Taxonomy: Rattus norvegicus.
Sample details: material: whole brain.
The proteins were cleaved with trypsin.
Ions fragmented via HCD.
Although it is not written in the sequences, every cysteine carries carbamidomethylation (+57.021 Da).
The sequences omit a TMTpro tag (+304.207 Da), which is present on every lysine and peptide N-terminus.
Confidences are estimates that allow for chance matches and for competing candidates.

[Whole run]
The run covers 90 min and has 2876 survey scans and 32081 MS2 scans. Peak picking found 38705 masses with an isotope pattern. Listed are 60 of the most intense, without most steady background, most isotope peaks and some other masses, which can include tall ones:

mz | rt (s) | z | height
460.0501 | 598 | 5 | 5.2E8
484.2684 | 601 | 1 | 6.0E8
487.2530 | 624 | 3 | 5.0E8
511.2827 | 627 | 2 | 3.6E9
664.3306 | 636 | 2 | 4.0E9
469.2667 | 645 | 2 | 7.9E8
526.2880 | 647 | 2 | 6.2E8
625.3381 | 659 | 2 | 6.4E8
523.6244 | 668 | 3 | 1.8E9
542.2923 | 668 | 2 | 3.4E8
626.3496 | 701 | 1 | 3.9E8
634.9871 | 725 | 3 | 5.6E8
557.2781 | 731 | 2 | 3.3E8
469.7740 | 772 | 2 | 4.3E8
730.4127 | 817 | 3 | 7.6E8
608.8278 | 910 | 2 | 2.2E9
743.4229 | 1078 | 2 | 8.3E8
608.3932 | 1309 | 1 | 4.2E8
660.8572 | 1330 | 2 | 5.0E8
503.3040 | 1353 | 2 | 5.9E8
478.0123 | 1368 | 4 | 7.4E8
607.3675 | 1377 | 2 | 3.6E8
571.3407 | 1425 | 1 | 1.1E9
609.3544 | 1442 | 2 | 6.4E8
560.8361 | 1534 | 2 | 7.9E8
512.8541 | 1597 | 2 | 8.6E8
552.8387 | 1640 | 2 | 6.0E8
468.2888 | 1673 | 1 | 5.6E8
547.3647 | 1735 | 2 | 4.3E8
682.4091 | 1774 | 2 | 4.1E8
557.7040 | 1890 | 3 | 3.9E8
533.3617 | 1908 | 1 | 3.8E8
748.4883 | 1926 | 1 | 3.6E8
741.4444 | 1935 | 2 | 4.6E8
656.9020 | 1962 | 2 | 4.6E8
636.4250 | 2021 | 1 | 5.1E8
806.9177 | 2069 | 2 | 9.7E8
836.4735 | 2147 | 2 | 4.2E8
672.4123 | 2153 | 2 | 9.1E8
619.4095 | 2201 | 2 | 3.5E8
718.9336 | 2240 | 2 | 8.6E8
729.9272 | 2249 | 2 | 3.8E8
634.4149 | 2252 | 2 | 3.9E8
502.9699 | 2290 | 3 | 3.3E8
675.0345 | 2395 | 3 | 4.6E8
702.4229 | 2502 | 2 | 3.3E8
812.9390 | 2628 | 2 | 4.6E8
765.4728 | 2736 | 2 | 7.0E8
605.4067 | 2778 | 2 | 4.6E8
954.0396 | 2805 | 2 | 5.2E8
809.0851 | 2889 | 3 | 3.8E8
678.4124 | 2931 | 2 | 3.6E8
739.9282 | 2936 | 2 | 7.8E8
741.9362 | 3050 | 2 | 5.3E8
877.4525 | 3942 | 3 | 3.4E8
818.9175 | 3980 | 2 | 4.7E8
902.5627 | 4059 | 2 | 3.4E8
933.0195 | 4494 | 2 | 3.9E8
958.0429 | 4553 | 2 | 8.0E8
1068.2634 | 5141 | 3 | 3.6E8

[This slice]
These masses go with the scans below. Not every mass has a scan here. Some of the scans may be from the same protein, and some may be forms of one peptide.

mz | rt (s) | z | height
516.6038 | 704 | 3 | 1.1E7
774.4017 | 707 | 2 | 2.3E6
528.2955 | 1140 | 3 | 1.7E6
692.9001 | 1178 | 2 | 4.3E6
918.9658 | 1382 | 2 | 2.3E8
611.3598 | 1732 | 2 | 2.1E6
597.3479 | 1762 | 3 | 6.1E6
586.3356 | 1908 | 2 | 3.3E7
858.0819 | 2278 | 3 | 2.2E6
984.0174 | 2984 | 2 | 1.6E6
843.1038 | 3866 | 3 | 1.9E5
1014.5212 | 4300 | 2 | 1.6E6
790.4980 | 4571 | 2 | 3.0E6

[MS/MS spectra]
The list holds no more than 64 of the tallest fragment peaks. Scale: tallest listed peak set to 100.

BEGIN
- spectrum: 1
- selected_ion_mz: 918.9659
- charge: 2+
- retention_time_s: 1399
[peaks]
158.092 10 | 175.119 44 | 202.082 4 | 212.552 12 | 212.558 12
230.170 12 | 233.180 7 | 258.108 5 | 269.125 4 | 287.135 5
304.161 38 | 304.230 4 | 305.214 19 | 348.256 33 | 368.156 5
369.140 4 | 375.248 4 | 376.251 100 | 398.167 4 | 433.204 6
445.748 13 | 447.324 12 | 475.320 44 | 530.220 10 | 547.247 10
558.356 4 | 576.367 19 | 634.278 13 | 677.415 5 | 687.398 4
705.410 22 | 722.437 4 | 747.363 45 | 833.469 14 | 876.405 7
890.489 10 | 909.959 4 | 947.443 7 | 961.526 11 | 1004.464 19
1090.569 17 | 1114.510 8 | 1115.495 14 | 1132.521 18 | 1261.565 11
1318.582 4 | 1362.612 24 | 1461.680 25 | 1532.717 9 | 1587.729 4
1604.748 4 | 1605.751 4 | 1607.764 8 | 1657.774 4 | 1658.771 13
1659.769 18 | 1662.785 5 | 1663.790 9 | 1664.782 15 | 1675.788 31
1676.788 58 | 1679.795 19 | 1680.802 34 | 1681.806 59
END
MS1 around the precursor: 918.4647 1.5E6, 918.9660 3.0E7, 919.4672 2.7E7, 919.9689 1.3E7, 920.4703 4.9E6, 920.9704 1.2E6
Candidates, best first: {"AVTEQGAELSNEER": "99%"}
Source protein: 14-3-3 protein theta (Ywhaq, P68255)
Matched peaks: [(158.092, "y1-NH3"), (175.119, "y1"), (202.082, "internal SN"), (258.108, "internal EQ"), (287.135, "y2-NH3"), (304.161, "y2"), (305.214, "cleaved tag"), (348.256, "a1"), (376.251, "b1"), (433.204, "y3"), (447.324, "a2"), (475.320, "b2"), (530.220, "y4-NH3"), (547.247, "y4"), (558.356, "b3-H2O"), (576.367, "b3"), (634.278, "y5"), (677.415, "a4"), (687.398, "b4-H2O"), (705.410, "b4"), (747.363, "y6"), (833.469, "b5"), (876.405, "y7"), (890.489, "b6"), (909.959, "p-H2O++"), (947.443, "y8"), (961.526, "b7"), (1004.464, "y9"), (1090.569, "b8"), (1114.510, "y10-H2O"), (1115.495, "y10-NH3"), (1132.521, "y10"), (1261.565, "y11"), (1362.612, "y12"), (1461.680, "y13")]

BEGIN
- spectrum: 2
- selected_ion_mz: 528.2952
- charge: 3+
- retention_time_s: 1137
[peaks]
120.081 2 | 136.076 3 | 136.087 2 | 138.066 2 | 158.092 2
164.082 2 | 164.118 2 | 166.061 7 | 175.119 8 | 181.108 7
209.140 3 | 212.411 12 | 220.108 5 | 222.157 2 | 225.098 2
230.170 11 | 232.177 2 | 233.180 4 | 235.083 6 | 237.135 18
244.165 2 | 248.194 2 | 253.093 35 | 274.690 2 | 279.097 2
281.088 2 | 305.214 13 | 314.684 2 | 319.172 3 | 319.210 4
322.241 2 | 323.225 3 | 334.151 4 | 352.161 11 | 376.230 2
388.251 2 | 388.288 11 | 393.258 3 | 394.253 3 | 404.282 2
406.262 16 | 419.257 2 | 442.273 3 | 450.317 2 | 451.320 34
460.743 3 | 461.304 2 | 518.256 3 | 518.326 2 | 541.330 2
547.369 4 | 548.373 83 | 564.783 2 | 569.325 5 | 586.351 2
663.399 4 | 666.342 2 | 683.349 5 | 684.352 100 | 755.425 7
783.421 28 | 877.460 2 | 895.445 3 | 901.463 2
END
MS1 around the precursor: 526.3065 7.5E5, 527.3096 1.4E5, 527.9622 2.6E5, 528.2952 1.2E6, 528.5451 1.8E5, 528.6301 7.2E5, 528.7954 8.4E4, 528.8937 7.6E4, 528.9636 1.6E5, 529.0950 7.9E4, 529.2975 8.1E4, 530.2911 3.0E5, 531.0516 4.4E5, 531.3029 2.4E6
Candidates, best first: {"TYDVHDPK": "99%"}
Source protein: Protein odr-4 homolog (Odr4, A0A8I6AVP7)
Matched peaks: [(136.076, "Y immonium"), (209.140, "internal VH-CO"), (225.098, "internal HD-CO"), (237.135, "internal VH"), (253.093, "internal HD"), (274.690, "y2++"), (279.097, "internal YD"), (305.214, "cleaved tag"), (352.161, "internal DVH"), (406.262, "b1"), (451.320, "y1"), (460.743, "b5++"), (518.256, "b6++"), (541.330, "a2"), (548.373, "y2"), (569.325, "b2"), (663.399, "y3"), (666.342, "b3-H2O"), (684.352, "b3"), (755.425, "a4"), (783.421, "b4")]

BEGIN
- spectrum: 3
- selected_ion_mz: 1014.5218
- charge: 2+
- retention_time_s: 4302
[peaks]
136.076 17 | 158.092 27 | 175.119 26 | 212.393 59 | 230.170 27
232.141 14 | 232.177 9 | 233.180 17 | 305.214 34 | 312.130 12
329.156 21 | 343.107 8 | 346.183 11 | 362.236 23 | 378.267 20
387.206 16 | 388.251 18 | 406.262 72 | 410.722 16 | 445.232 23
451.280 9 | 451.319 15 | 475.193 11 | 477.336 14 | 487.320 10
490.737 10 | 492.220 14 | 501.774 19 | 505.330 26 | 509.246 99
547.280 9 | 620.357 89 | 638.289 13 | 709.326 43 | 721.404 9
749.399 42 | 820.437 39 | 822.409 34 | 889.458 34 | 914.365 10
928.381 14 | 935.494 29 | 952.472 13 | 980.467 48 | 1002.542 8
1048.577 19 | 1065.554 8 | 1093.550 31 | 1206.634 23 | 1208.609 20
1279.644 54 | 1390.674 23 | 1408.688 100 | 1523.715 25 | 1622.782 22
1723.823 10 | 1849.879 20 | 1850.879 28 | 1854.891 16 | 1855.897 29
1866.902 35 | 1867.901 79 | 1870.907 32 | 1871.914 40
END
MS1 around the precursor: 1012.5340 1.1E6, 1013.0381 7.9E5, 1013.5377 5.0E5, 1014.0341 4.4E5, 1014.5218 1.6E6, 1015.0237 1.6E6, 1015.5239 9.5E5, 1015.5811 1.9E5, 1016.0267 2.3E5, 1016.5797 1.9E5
Candidates, best first: {"TVDEACLLLAEYNGR": "99%"}
Source protein: Regulation of nuclear pre-mRNA domain-containing protein (Rprd1b, B5DEK0)
Matched peaks: [(136.076, "Y immonium"), (158.092, "y1-NH3"), (175.119, "y1"), (232.141, "y2"), (305.214, "cleaved tag"), (329.156, "y3-NH3"), (346.183, "y3"), (378.267, "a1"), (387.206, "internal CLL"), (406.262, "b1"), (477.336, "a2"), (487.320, "b2-H2O"), (492.220, "y4-NH3"), (505.330, "b2"), (509.246, "y4"), (620.357, "b3"), (638.289, "y5"), (709.326, "y6"), (721.404, "a4"), (749.399, "b4"), (820.437, "b5"), (822.409, "y7"), (935.494, "y8"), (952.472, "a6"), (980.467, "b6"), (1048.577, "y9"), (1065.554, "a7"), (1093.550, "b7"), (1206.634, "b8"), (1208.609, "y10"), (1279.644, "y11"), (1390.674, "y12-H2O"), (1408.688, "y12"), (1523.715, "y13"), (1622.782, "y14")]

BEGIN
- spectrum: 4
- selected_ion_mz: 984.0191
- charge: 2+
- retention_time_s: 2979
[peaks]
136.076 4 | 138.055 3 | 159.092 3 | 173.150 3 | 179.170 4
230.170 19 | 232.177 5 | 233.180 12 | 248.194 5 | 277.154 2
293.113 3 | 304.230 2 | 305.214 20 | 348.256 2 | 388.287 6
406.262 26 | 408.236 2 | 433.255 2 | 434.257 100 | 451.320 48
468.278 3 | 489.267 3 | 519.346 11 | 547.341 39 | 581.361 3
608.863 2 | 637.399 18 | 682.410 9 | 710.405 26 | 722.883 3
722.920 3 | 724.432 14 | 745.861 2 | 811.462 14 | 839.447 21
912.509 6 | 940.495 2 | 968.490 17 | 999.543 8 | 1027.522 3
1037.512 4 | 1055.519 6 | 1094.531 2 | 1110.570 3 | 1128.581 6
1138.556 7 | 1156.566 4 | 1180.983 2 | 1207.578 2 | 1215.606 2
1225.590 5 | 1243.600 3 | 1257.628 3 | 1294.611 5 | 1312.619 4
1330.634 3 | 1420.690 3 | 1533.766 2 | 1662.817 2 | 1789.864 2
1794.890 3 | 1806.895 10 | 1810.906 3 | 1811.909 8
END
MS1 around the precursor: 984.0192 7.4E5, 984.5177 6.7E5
Candidates, best first: {"EIYEESTSSWK": "99%"}
Source protein: Molybdopterin synthase catalytic subunit (Mocs2, Q6AY59)
Matched peaks: [(136.076, "Y immonium"), (159.092, "W immonium"), (277.154, "internal IY"), (293.113, "internal YE"), (305.214, "cleaved tag"), (406.262, "a1"), (434.257, "b1"), (451.320, "y1"), (519.346, "a2"), (547.341, "b2"), (637.399, "y2"), (682.410, "a3"), (710.405, "b3"), (724.432, "y3"), (811.462, "y4"), (839.447, "b4"), (912.509, "y5"), (940.495, "a5"), (968.490, "b5"), (999.543, "y6"), (1027.522, "a6"), (1037.512, "b6-H2O"), (1055.519, "b6"), (1110.570, "y7-H2O"), (1128.581, "y7"), (1138.556, "b7-H2O"), (1156.566, "b7"), (1215.606, "a8"), (1225.590, "b8-H2O"), (1243.600, "b8"), (1257.628, "y8"), (1312.619, "b9-H2O"), (1330.634, "b9"), (1420.690, "y9"), (1533.766, "y10")]

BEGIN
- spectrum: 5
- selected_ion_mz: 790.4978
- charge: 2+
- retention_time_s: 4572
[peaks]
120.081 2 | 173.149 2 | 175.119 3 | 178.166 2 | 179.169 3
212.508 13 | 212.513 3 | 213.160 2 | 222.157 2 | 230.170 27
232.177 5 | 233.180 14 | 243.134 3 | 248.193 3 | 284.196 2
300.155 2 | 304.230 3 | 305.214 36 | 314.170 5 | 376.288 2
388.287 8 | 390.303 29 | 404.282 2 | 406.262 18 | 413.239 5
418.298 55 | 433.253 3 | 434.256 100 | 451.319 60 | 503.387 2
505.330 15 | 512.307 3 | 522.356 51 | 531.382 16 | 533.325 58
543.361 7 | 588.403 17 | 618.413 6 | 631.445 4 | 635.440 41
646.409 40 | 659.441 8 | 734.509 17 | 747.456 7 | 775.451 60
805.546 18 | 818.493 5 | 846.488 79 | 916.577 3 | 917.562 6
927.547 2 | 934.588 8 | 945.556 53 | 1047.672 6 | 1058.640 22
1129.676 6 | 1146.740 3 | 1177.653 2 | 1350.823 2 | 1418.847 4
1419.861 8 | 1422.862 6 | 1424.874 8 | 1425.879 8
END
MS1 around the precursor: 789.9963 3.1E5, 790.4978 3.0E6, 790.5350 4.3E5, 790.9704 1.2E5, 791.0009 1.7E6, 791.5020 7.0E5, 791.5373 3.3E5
Candidates, best first: {"EVLEAVLAK": "99%"}
Source protein: Fucose kinase (Fcsk, A0ABK0LNN2)
Matched peaks: [(213.160, "internal VL"), (243.134, "internal LE"), (284.196, "internal AVL"), (300.155, "internal EAV"), (305.214, "cleaved tag"), (314.170, "internal LEA"), (406.262, "a1"), (413.239, "internal VLEA"), (434.256, "b1"), (451.319, "y1"), (505.330, "a2"), (522.356, "y2"), (533.325, "b2"), (618.413, "a3"), (635.440, "y3"), (646.409, "b3"), (734.509, "y4"), (747.456, "a4"), (775.451, "b4"), (805.546, "y5"), (818.493, "a5"), (846.488, "b5"), (916.577, "y6-H2O"), (917.562, "y6-NH3"), (927.547, "b6-H2O"), (934.588, "y6"), (945.556, "b6"), (1047.672, "y7"), (1058.640, "b7"), (1129.676, "b8"), (1146.740, "y8")]

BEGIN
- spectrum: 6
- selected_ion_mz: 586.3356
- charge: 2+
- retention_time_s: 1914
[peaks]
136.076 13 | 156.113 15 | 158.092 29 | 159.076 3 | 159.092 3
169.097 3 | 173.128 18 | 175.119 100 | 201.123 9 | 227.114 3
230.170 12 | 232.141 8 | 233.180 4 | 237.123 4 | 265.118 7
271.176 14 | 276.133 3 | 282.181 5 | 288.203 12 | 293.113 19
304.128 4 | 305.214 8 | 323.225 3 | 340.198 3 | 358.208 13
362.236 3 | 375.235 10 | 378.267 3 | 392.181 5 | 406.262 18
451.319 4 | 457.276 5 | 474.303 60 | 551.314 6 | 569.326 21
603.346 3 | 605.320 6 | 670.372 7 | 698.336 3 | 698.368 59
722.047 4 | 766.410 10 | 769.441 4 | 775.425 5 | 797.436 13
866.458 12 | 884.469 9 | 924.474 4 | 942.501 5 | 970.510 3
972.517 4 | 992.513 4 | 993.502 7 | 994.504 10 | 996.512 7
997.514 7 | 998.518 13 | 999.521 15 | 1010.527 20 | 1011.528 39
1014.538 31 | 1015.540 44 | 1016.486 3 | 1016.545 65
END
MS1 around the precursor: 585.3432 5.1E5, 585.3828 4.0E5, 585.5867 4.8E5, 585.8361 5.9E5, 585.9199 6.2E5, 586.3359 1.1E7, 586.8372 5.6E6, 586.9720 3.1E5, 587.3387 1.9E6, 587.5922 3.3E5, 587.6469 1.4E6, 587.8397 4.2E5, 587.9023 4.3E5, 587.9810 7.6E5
Candidates, best first: {"TYEVSLR": "99%"}
Source protein: DNA damage-binding protein 1 (Ddb1, Q9ESW0)
Matched peaks: [(136.076, "Y immonium"), (158.092, "y1-NH3"), (173.128, "internal SL-CO"), (175.119, "y1"), (201.123, "internal SL"), (265.118, "internal YE-CO"), (271.176, "y2-NH3"), (288.203, "y2"), (293.113, "internal YE"), (305.214, "cleaved tag"), (358.208, "y3-NH3"), (375.235, "y3"), (378.267, "a1"), (392.181, "internal YEV"), (406.262, "b1"), (457.276, "y4-NH3"), (474.303, "y4"), (551.314, "b2-H2O"), (569.326, "b2"), (603.346, "y5"), (670.372, "a3"), (698.368, "b3"), (766.410, "y6"), (769.441, "a4"), (797.436, "b4"), (866.458, "b5-H2O"), (884.469, "b5")]

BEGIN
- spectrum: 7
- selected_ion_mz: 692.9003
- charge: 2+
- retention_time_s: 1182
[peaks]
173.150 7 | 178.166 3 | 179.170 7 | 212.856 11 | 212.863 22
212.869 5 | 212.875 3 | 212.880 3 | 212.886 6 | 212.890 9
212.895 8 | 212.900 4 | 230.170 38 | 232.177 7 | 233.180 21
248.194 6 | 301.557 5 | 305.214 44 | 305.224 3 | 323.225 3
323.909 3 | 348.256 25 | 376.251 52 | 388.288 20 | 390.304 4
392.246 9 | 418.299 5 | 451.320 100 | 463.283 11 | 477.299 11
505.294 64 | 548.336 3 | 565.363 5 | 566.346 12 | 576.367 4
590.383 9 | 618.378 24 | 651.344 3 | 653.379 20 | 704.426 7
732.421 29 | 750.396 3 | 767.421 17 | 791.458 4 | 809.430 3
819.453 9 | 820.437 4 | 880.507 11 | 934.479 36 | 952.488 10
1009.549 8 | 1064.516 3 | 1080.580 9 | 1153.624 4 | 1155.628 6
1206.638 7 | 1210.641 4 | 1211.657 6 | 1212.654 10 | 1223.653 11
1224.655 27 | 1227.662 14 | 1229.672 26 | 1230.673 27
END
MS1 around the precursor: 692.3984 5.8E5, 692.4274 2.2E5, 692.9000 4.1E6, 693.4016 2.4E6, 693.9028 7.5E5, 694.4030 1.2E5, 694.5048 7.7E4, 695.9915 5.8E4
Candidates, best first: {"AELNSDK": "99%"}
Source protein: AP-1 complex subunit beta-1 (Ap1b1, P52303)
Matched peaks: [(305.214, "cleaved tag"), (348.256, "a1"), (376.251, "b1"), (451.320, "y1"), (477.299, "a2"), (505.294, "b2"), (548.336, "y2-H2O"), (566.346, "y2"), (590.383, "a3"), (618.378, "b3"), (653.379, "y3"), (704.426, "a4"), (732.421, "b4"), (750.396, "y4-NH3"), (767.421, "y4"), (791.458, "a5"), (819.453, "b5"), (880.507, "y5"), (934.479, "b6"), (1009.549, "y6")]

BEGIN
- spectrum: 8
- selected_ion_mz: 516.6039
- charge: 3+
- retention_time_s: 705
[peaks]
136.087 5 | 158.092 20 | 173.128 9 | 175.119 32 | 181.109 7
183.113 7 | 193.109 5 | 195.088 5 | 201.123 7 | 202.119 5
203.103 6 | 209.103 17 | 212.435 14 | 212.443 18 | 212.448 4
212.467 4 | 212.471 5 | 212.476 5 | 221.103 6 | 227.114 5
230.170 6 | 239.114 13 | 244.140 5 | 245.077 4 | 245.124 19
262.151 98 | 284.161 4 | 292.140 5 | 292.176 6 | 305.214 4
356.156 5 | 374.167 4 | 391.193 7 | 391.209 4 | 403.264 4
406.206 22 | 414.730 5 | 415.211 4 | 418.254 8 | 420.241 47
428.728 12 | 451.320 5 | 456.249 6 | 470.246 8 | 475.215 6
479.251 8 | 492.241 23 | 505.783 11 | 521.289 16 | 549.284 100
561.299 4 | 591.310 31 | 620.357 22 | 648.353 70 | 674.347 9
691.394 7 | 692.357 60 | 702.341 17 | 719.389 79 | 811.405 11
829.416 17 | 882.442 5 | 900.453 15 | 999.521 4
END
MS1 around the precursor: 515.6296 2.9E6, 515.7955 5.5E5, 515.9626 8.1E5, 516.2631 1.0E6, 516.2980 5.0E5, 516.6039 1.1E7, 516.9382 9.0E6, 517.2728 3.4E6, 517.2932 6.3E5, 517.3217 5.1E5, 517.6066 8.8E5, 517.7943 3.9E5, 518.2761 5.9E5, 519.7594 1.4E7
Candidates, best first: {"DEVAHTVTESR": "99%"}
Source protein: RAC-beta serine/threonine-protein kinase (Akt2, P47197)
Matched peaks: [(158.092, "y1-NH3"), (173.128, "internal TV-CO"), (175.119, "y1"), (181.109, "internal AH-CO"), (183.113, "internal TV-H2O"), (201.123, "internal TV"), (209.103, "internal AH"), (221.103, "internal HT-H2O"), (239.114, "internal HT"), (244.140, "y2-H2O"), (245.124, "y2-NH3"), (262.151, "y2"), (305.214, "cleaved tag"), (374.167, "y3-NH3"), (391.193, "y3"), (406.206, "y7-H2O++"), (415.211, "y7++"), (420.241, "b1"), (428.728, "b5++"), (470.246, "b6-H2O++"), (475.215, "y4-NH3"), (479.251, "b6++"), (492.241, "y4"), (521.289, "a2"), (549.284, "b2"), (591.310, "y5"), (620.357, "a3"), (648.353, "b3"), (674.347, "y6-H2O"), (691.394, "a4"), (692.357, "y6"), (719.389, "b4"), (811.405, "y7-H2O"), (829.416, "y7"), (882.442, "y8-H2O"), (900.453, "y8"), (999.521, "y9")]

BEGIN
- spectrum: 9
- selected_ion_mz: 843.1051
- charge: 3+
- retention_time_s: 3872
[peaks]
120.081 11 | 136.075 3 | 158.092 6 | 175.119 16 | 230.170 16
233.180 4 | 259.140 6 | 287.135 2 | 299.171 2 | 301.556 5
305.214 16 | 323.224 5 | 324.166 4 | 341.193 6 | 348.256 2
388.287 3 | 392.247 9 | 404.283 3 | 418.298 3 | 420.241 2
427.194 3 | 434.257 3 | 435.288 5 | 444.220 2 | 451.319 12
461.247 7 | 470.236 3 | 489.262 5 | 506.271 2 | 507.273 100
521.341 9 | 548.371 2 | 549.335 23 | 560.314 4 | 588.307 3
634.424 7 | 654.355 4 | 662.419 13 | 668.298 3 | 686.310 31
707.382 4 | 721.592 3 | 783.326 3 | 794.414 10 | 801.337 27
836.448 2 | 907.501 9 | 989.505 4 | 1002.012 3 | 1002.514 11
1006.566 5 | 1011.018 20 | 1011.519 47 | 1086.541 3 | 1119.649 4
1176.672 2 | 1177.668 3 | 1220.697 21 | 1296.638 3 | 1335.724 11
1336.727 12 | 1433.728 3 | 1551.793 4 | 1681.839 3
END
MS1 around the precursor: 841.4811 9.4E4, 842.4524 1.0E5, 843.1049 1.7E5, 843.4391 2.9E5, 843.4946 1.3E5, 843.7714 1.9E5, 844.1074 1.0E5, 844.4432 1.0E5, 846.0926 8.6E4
Candidates, best first: {"SDPSRETDDTLVLSFVGQTR": "99%"}
Source protein: a variant or close relative of DNA damage-binding protein 1 (Ddb1, Q9ESW0)
Matched peaks: [(120.081, "F immonium"), (158.092, "y1-NH3"), (175.119, "y1"), (259.140, "y2-NH3"), (287.135, "internal GQT"), (305.214, "cleaved tag"), (341.193, "internal PSR"), (392.247, "b1"), (444.220, "y4-NH3"), (461.247, "y4"), (470.236, "internal PSRE"), (489.262, "b2-H2O"), (507.273, "b2"), (560.314, "y5"), (686.310, "internal PSRETD"), (707.382, "y6"), (794.414, "y7"), (907.501, "y8"), (1002.012, "y18-H2O++"), (1006.566, "y9"), (1011.018, "y18++"), (1011.519, "y18++ 13C"), (1119.649, "y10"), (1220.697, "y11"), (1335.724, "y12"), (1336.727, "y12 13C"), (1433.728, "y13-NH3"), (1551.793, "y14")]

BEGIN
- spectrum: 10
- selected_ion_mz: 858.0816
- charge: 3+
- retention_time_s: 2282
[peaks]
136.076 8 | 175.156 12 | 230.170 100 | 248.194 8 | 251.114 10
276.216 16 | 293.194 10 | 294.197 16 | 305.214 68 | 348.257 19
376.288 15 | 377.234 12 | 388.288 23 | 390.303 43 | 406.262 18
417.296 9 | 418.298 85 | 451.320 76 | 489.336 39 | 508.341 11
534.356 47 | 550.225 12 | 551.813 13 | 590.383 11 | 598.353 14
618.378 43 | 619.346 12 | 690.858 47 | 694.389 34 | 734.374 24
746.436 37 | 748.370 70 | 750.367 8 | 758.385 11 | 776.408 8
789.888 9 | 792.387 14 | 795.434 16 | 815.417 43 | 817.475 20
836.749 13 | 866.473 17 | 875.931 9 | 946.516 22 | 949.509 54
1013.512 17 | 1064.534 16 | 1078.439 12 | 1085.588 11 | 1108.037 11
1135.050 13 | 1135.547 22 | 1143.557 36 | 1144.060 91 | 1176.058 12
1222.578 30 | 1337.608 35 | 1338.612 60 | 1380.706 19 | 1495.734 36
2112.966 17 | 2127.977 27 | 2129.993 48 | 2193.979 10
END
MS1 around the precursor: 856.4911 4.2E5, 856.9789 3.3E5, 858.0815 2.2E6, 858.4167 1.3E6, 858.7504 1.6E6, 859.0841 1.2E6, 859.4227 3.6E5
Candidates, best first: {"LAEQAERYDDM[Oxidation]ATCM[Oxidation]K": "99%"}
Source protein: 14-3-3 protein theta (Ywhaq, P68255)
Matched peaks: [(136.076, "Y immonium"), (305.214, "cleaved tag"), (390.303, "a1"), (418.298, "b1"), (451.320, "y1"), (489.336, "b2"), (534.356, "y2-CH4SO"), (550.225, "internal RYDD"), (551.813, "b7++"), (590.383, "a3"), (598.353, "y2"), (618.378, "b3"), (690.858, "b9++"), (694.389, "y3-CH4SO"), (746.436, "b4"), (748.370, "b10++"), (758.385, "y3"), (795.434, "y4-CH4SO"), (817.475, "b5"), (836.749, "p-CH4SO+++"), (866.473, "y5-CH4SO"), (946.516, "b6"), (1013.512, "y6-CH4SO"), (1085.588, "b7-NH3"), (1380.706, "b9"), (1495.734, "b10")]

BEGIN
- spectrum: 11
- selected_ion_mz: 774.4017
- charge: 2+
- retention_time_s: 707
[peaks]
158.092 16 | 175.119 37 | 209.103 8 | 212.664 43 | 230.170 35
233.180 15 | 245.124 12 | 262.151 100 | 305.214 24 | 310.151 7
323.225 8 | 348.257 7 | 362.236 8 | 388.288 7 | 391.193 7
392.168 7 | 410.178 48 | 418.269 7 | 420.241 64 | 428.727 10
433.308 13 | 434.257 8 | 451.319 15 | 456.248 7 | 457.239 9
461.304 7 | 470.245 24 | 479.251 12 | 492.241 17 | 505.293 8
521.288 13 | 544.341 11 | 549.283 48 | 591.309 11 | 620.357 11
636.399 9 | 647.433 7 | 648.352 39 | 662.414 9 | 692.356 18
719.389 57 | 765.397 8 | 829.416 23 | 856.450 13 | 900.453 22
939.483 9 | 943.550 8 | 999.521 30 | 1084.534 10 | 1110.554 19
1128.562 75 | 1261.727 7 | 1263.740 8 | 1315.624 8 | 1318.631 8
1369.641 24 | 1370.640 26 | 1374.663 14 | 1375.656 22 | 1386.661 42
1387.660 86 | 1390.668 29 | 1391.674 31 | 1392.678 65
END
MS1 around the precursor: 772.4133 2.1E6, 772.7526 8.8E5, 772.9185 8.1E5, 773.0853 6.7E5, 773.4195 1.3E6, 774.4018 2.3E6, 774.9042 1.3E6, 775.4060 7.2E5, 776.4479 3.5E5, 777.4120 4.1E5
The same neutral mass as scan 8, at another charge and at about the same time. Shared peaks include scan 8's y2, y3, y4, y5, y6, y7, y8 and y9.
Candidates, best first: {"DEVAHTVTESR": "99%"}
Source protein: RAC-beta serine/threonine-protein kinase (Akt2, P47197)
Matched peaks: [(158.092, "y1-NH3"), (175.119, "y1"), (209.103, "internal AH"), (245.124, "y2-NH3"), (262.151, "y2"), (305.214, "cleaved tag"), (310.151, "internal AHT"), (391.193, "y3"), (420.241, "b1"), (428.727, "b5++"), (470.245, "b6-H2O++"), (479.251, "b6++"), (492.241, "y4"), (521.288, "a2"), (549.283, "b2"), (591.309, "y5"), (620.357, "a3"), (648.352, "b3"), (692.356, "y6"), (719.389, "b4"), (765.397, "p-H2O++"), (829.416, "y7"), (856.450, "b5"), (900.453, "y8"), (939.483, "b6-H2O"), (999.521, "y9"), (1110.554, "y10-H2O"), (1128.562, "y10")]

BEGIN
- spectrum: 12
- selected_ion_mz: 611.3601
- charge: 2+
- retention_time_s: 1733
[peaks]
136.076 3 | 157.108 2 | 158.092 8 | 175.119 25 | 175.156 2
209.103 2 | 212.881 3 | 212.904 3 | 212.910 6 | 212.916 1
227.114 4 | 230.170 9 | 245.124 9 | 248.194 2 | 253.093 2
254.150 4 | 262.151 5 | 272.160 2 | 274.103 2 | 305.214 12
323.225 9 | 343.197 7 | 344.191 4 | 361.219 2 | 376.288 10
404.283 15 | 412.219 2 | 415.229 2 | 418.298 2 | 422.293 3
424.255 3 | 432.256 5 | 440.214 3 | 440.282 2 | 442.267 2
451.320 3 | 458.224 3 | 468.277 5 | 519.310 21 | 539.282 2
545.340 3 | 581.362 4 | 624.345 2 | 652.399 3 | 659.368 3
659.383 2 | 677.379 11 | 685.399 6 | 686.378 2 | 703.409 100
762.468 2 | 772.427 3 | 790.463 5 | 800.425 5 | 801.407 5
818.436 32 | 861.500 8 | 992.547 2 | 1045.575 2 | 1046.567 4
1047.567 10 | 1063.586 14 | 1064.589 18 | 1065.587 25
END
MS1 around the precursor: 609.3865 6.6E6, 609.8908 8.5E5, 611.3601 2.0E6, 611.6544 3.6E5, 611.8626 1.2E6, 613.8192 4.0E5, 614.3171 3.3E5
Candidates, best first: {"VEGSLAVSR": "99%"}
Source protein: Protein phosphatase, Mg2+/Mn2+ dependent 1N (Ppm1n, D3ZP99)
Matched peaks: [(157.108, "y1-H2O"), (158.092, "y1-NH3"), (175.119, "y1"), (245.124, "y2-NH3"), (254.150, "internal SLA-H2O"), (262.151, "y2"), (272.160, "internal SLA"), (274.103, "internal EGS"), (305.214, "cleaved tag"), (344.191, "y3-NH3"), (361.219, "y3"), (376.288, "a1"), (404.283, "b1"), (415.229, "y4-NH3"), (432.256, "y4"), (545.340, "y5"), (659.368, "b4-H2O"), (677.379, "b4"), (762.468, "a5"), (790.463, "b5"), (800.425, "y8-H2O"), (801.407, "y8-NH3"), (818.436, "y8"), (861.500, "b6")]

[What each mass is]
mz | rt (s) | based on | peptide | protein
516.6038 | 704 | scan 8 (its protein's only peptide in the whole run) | DEVAHTVTESR | Akt2 (rests on one peptide)
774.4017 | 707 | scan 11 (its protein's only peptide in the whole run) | DEVAHTVTESR | Akt2 (rests on one peptide)
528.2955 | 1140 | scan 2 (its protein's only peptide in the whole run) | TYDVHDPK | Odr4 (rests on one peptide)
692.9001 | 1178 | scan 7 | AELNSDK | Ap1b1
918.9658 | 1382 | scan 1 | AVTEQGAELSNEER | Ywhaq
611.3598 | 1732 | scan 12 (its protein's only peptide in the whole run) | VEGSLAVSR | Ppm1n (rests on one peptide)
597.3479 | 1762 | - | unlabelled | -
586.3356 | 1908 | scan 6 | TYEVSLR | Ddb1
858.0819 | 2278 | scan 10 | LAEQAERYDDM[Oxidation]ATCM[Oxidation]K | Ywhaq
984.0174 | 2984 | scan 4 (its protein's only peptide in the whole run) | EIYEESTSSWK | Mocs2 (rests on one peptide)
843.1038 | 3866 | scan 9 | SDPSRETDDTLVLSFVGQTR | a variant or close relative of Ddb1
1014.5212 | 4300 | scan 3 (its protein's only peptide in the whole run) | TVDEACLLLAEYNGR | Rprd1b (rests on one peptide)
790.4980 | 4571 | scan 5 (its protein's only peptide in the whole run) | EVLEAVLAK | Fcsk (rests on one peptide)

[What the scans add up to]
- Scans 1 and 10: 2 peptides of 14-3-3 protein theta (Ywhaq, P68255). These scans cover residues 12-41 of its 245 residues.
- Scans 6 and 9: 2 peptides of DNA damage-binding protein 1 (Ddb1, Q9ESW0) or of its close relatives.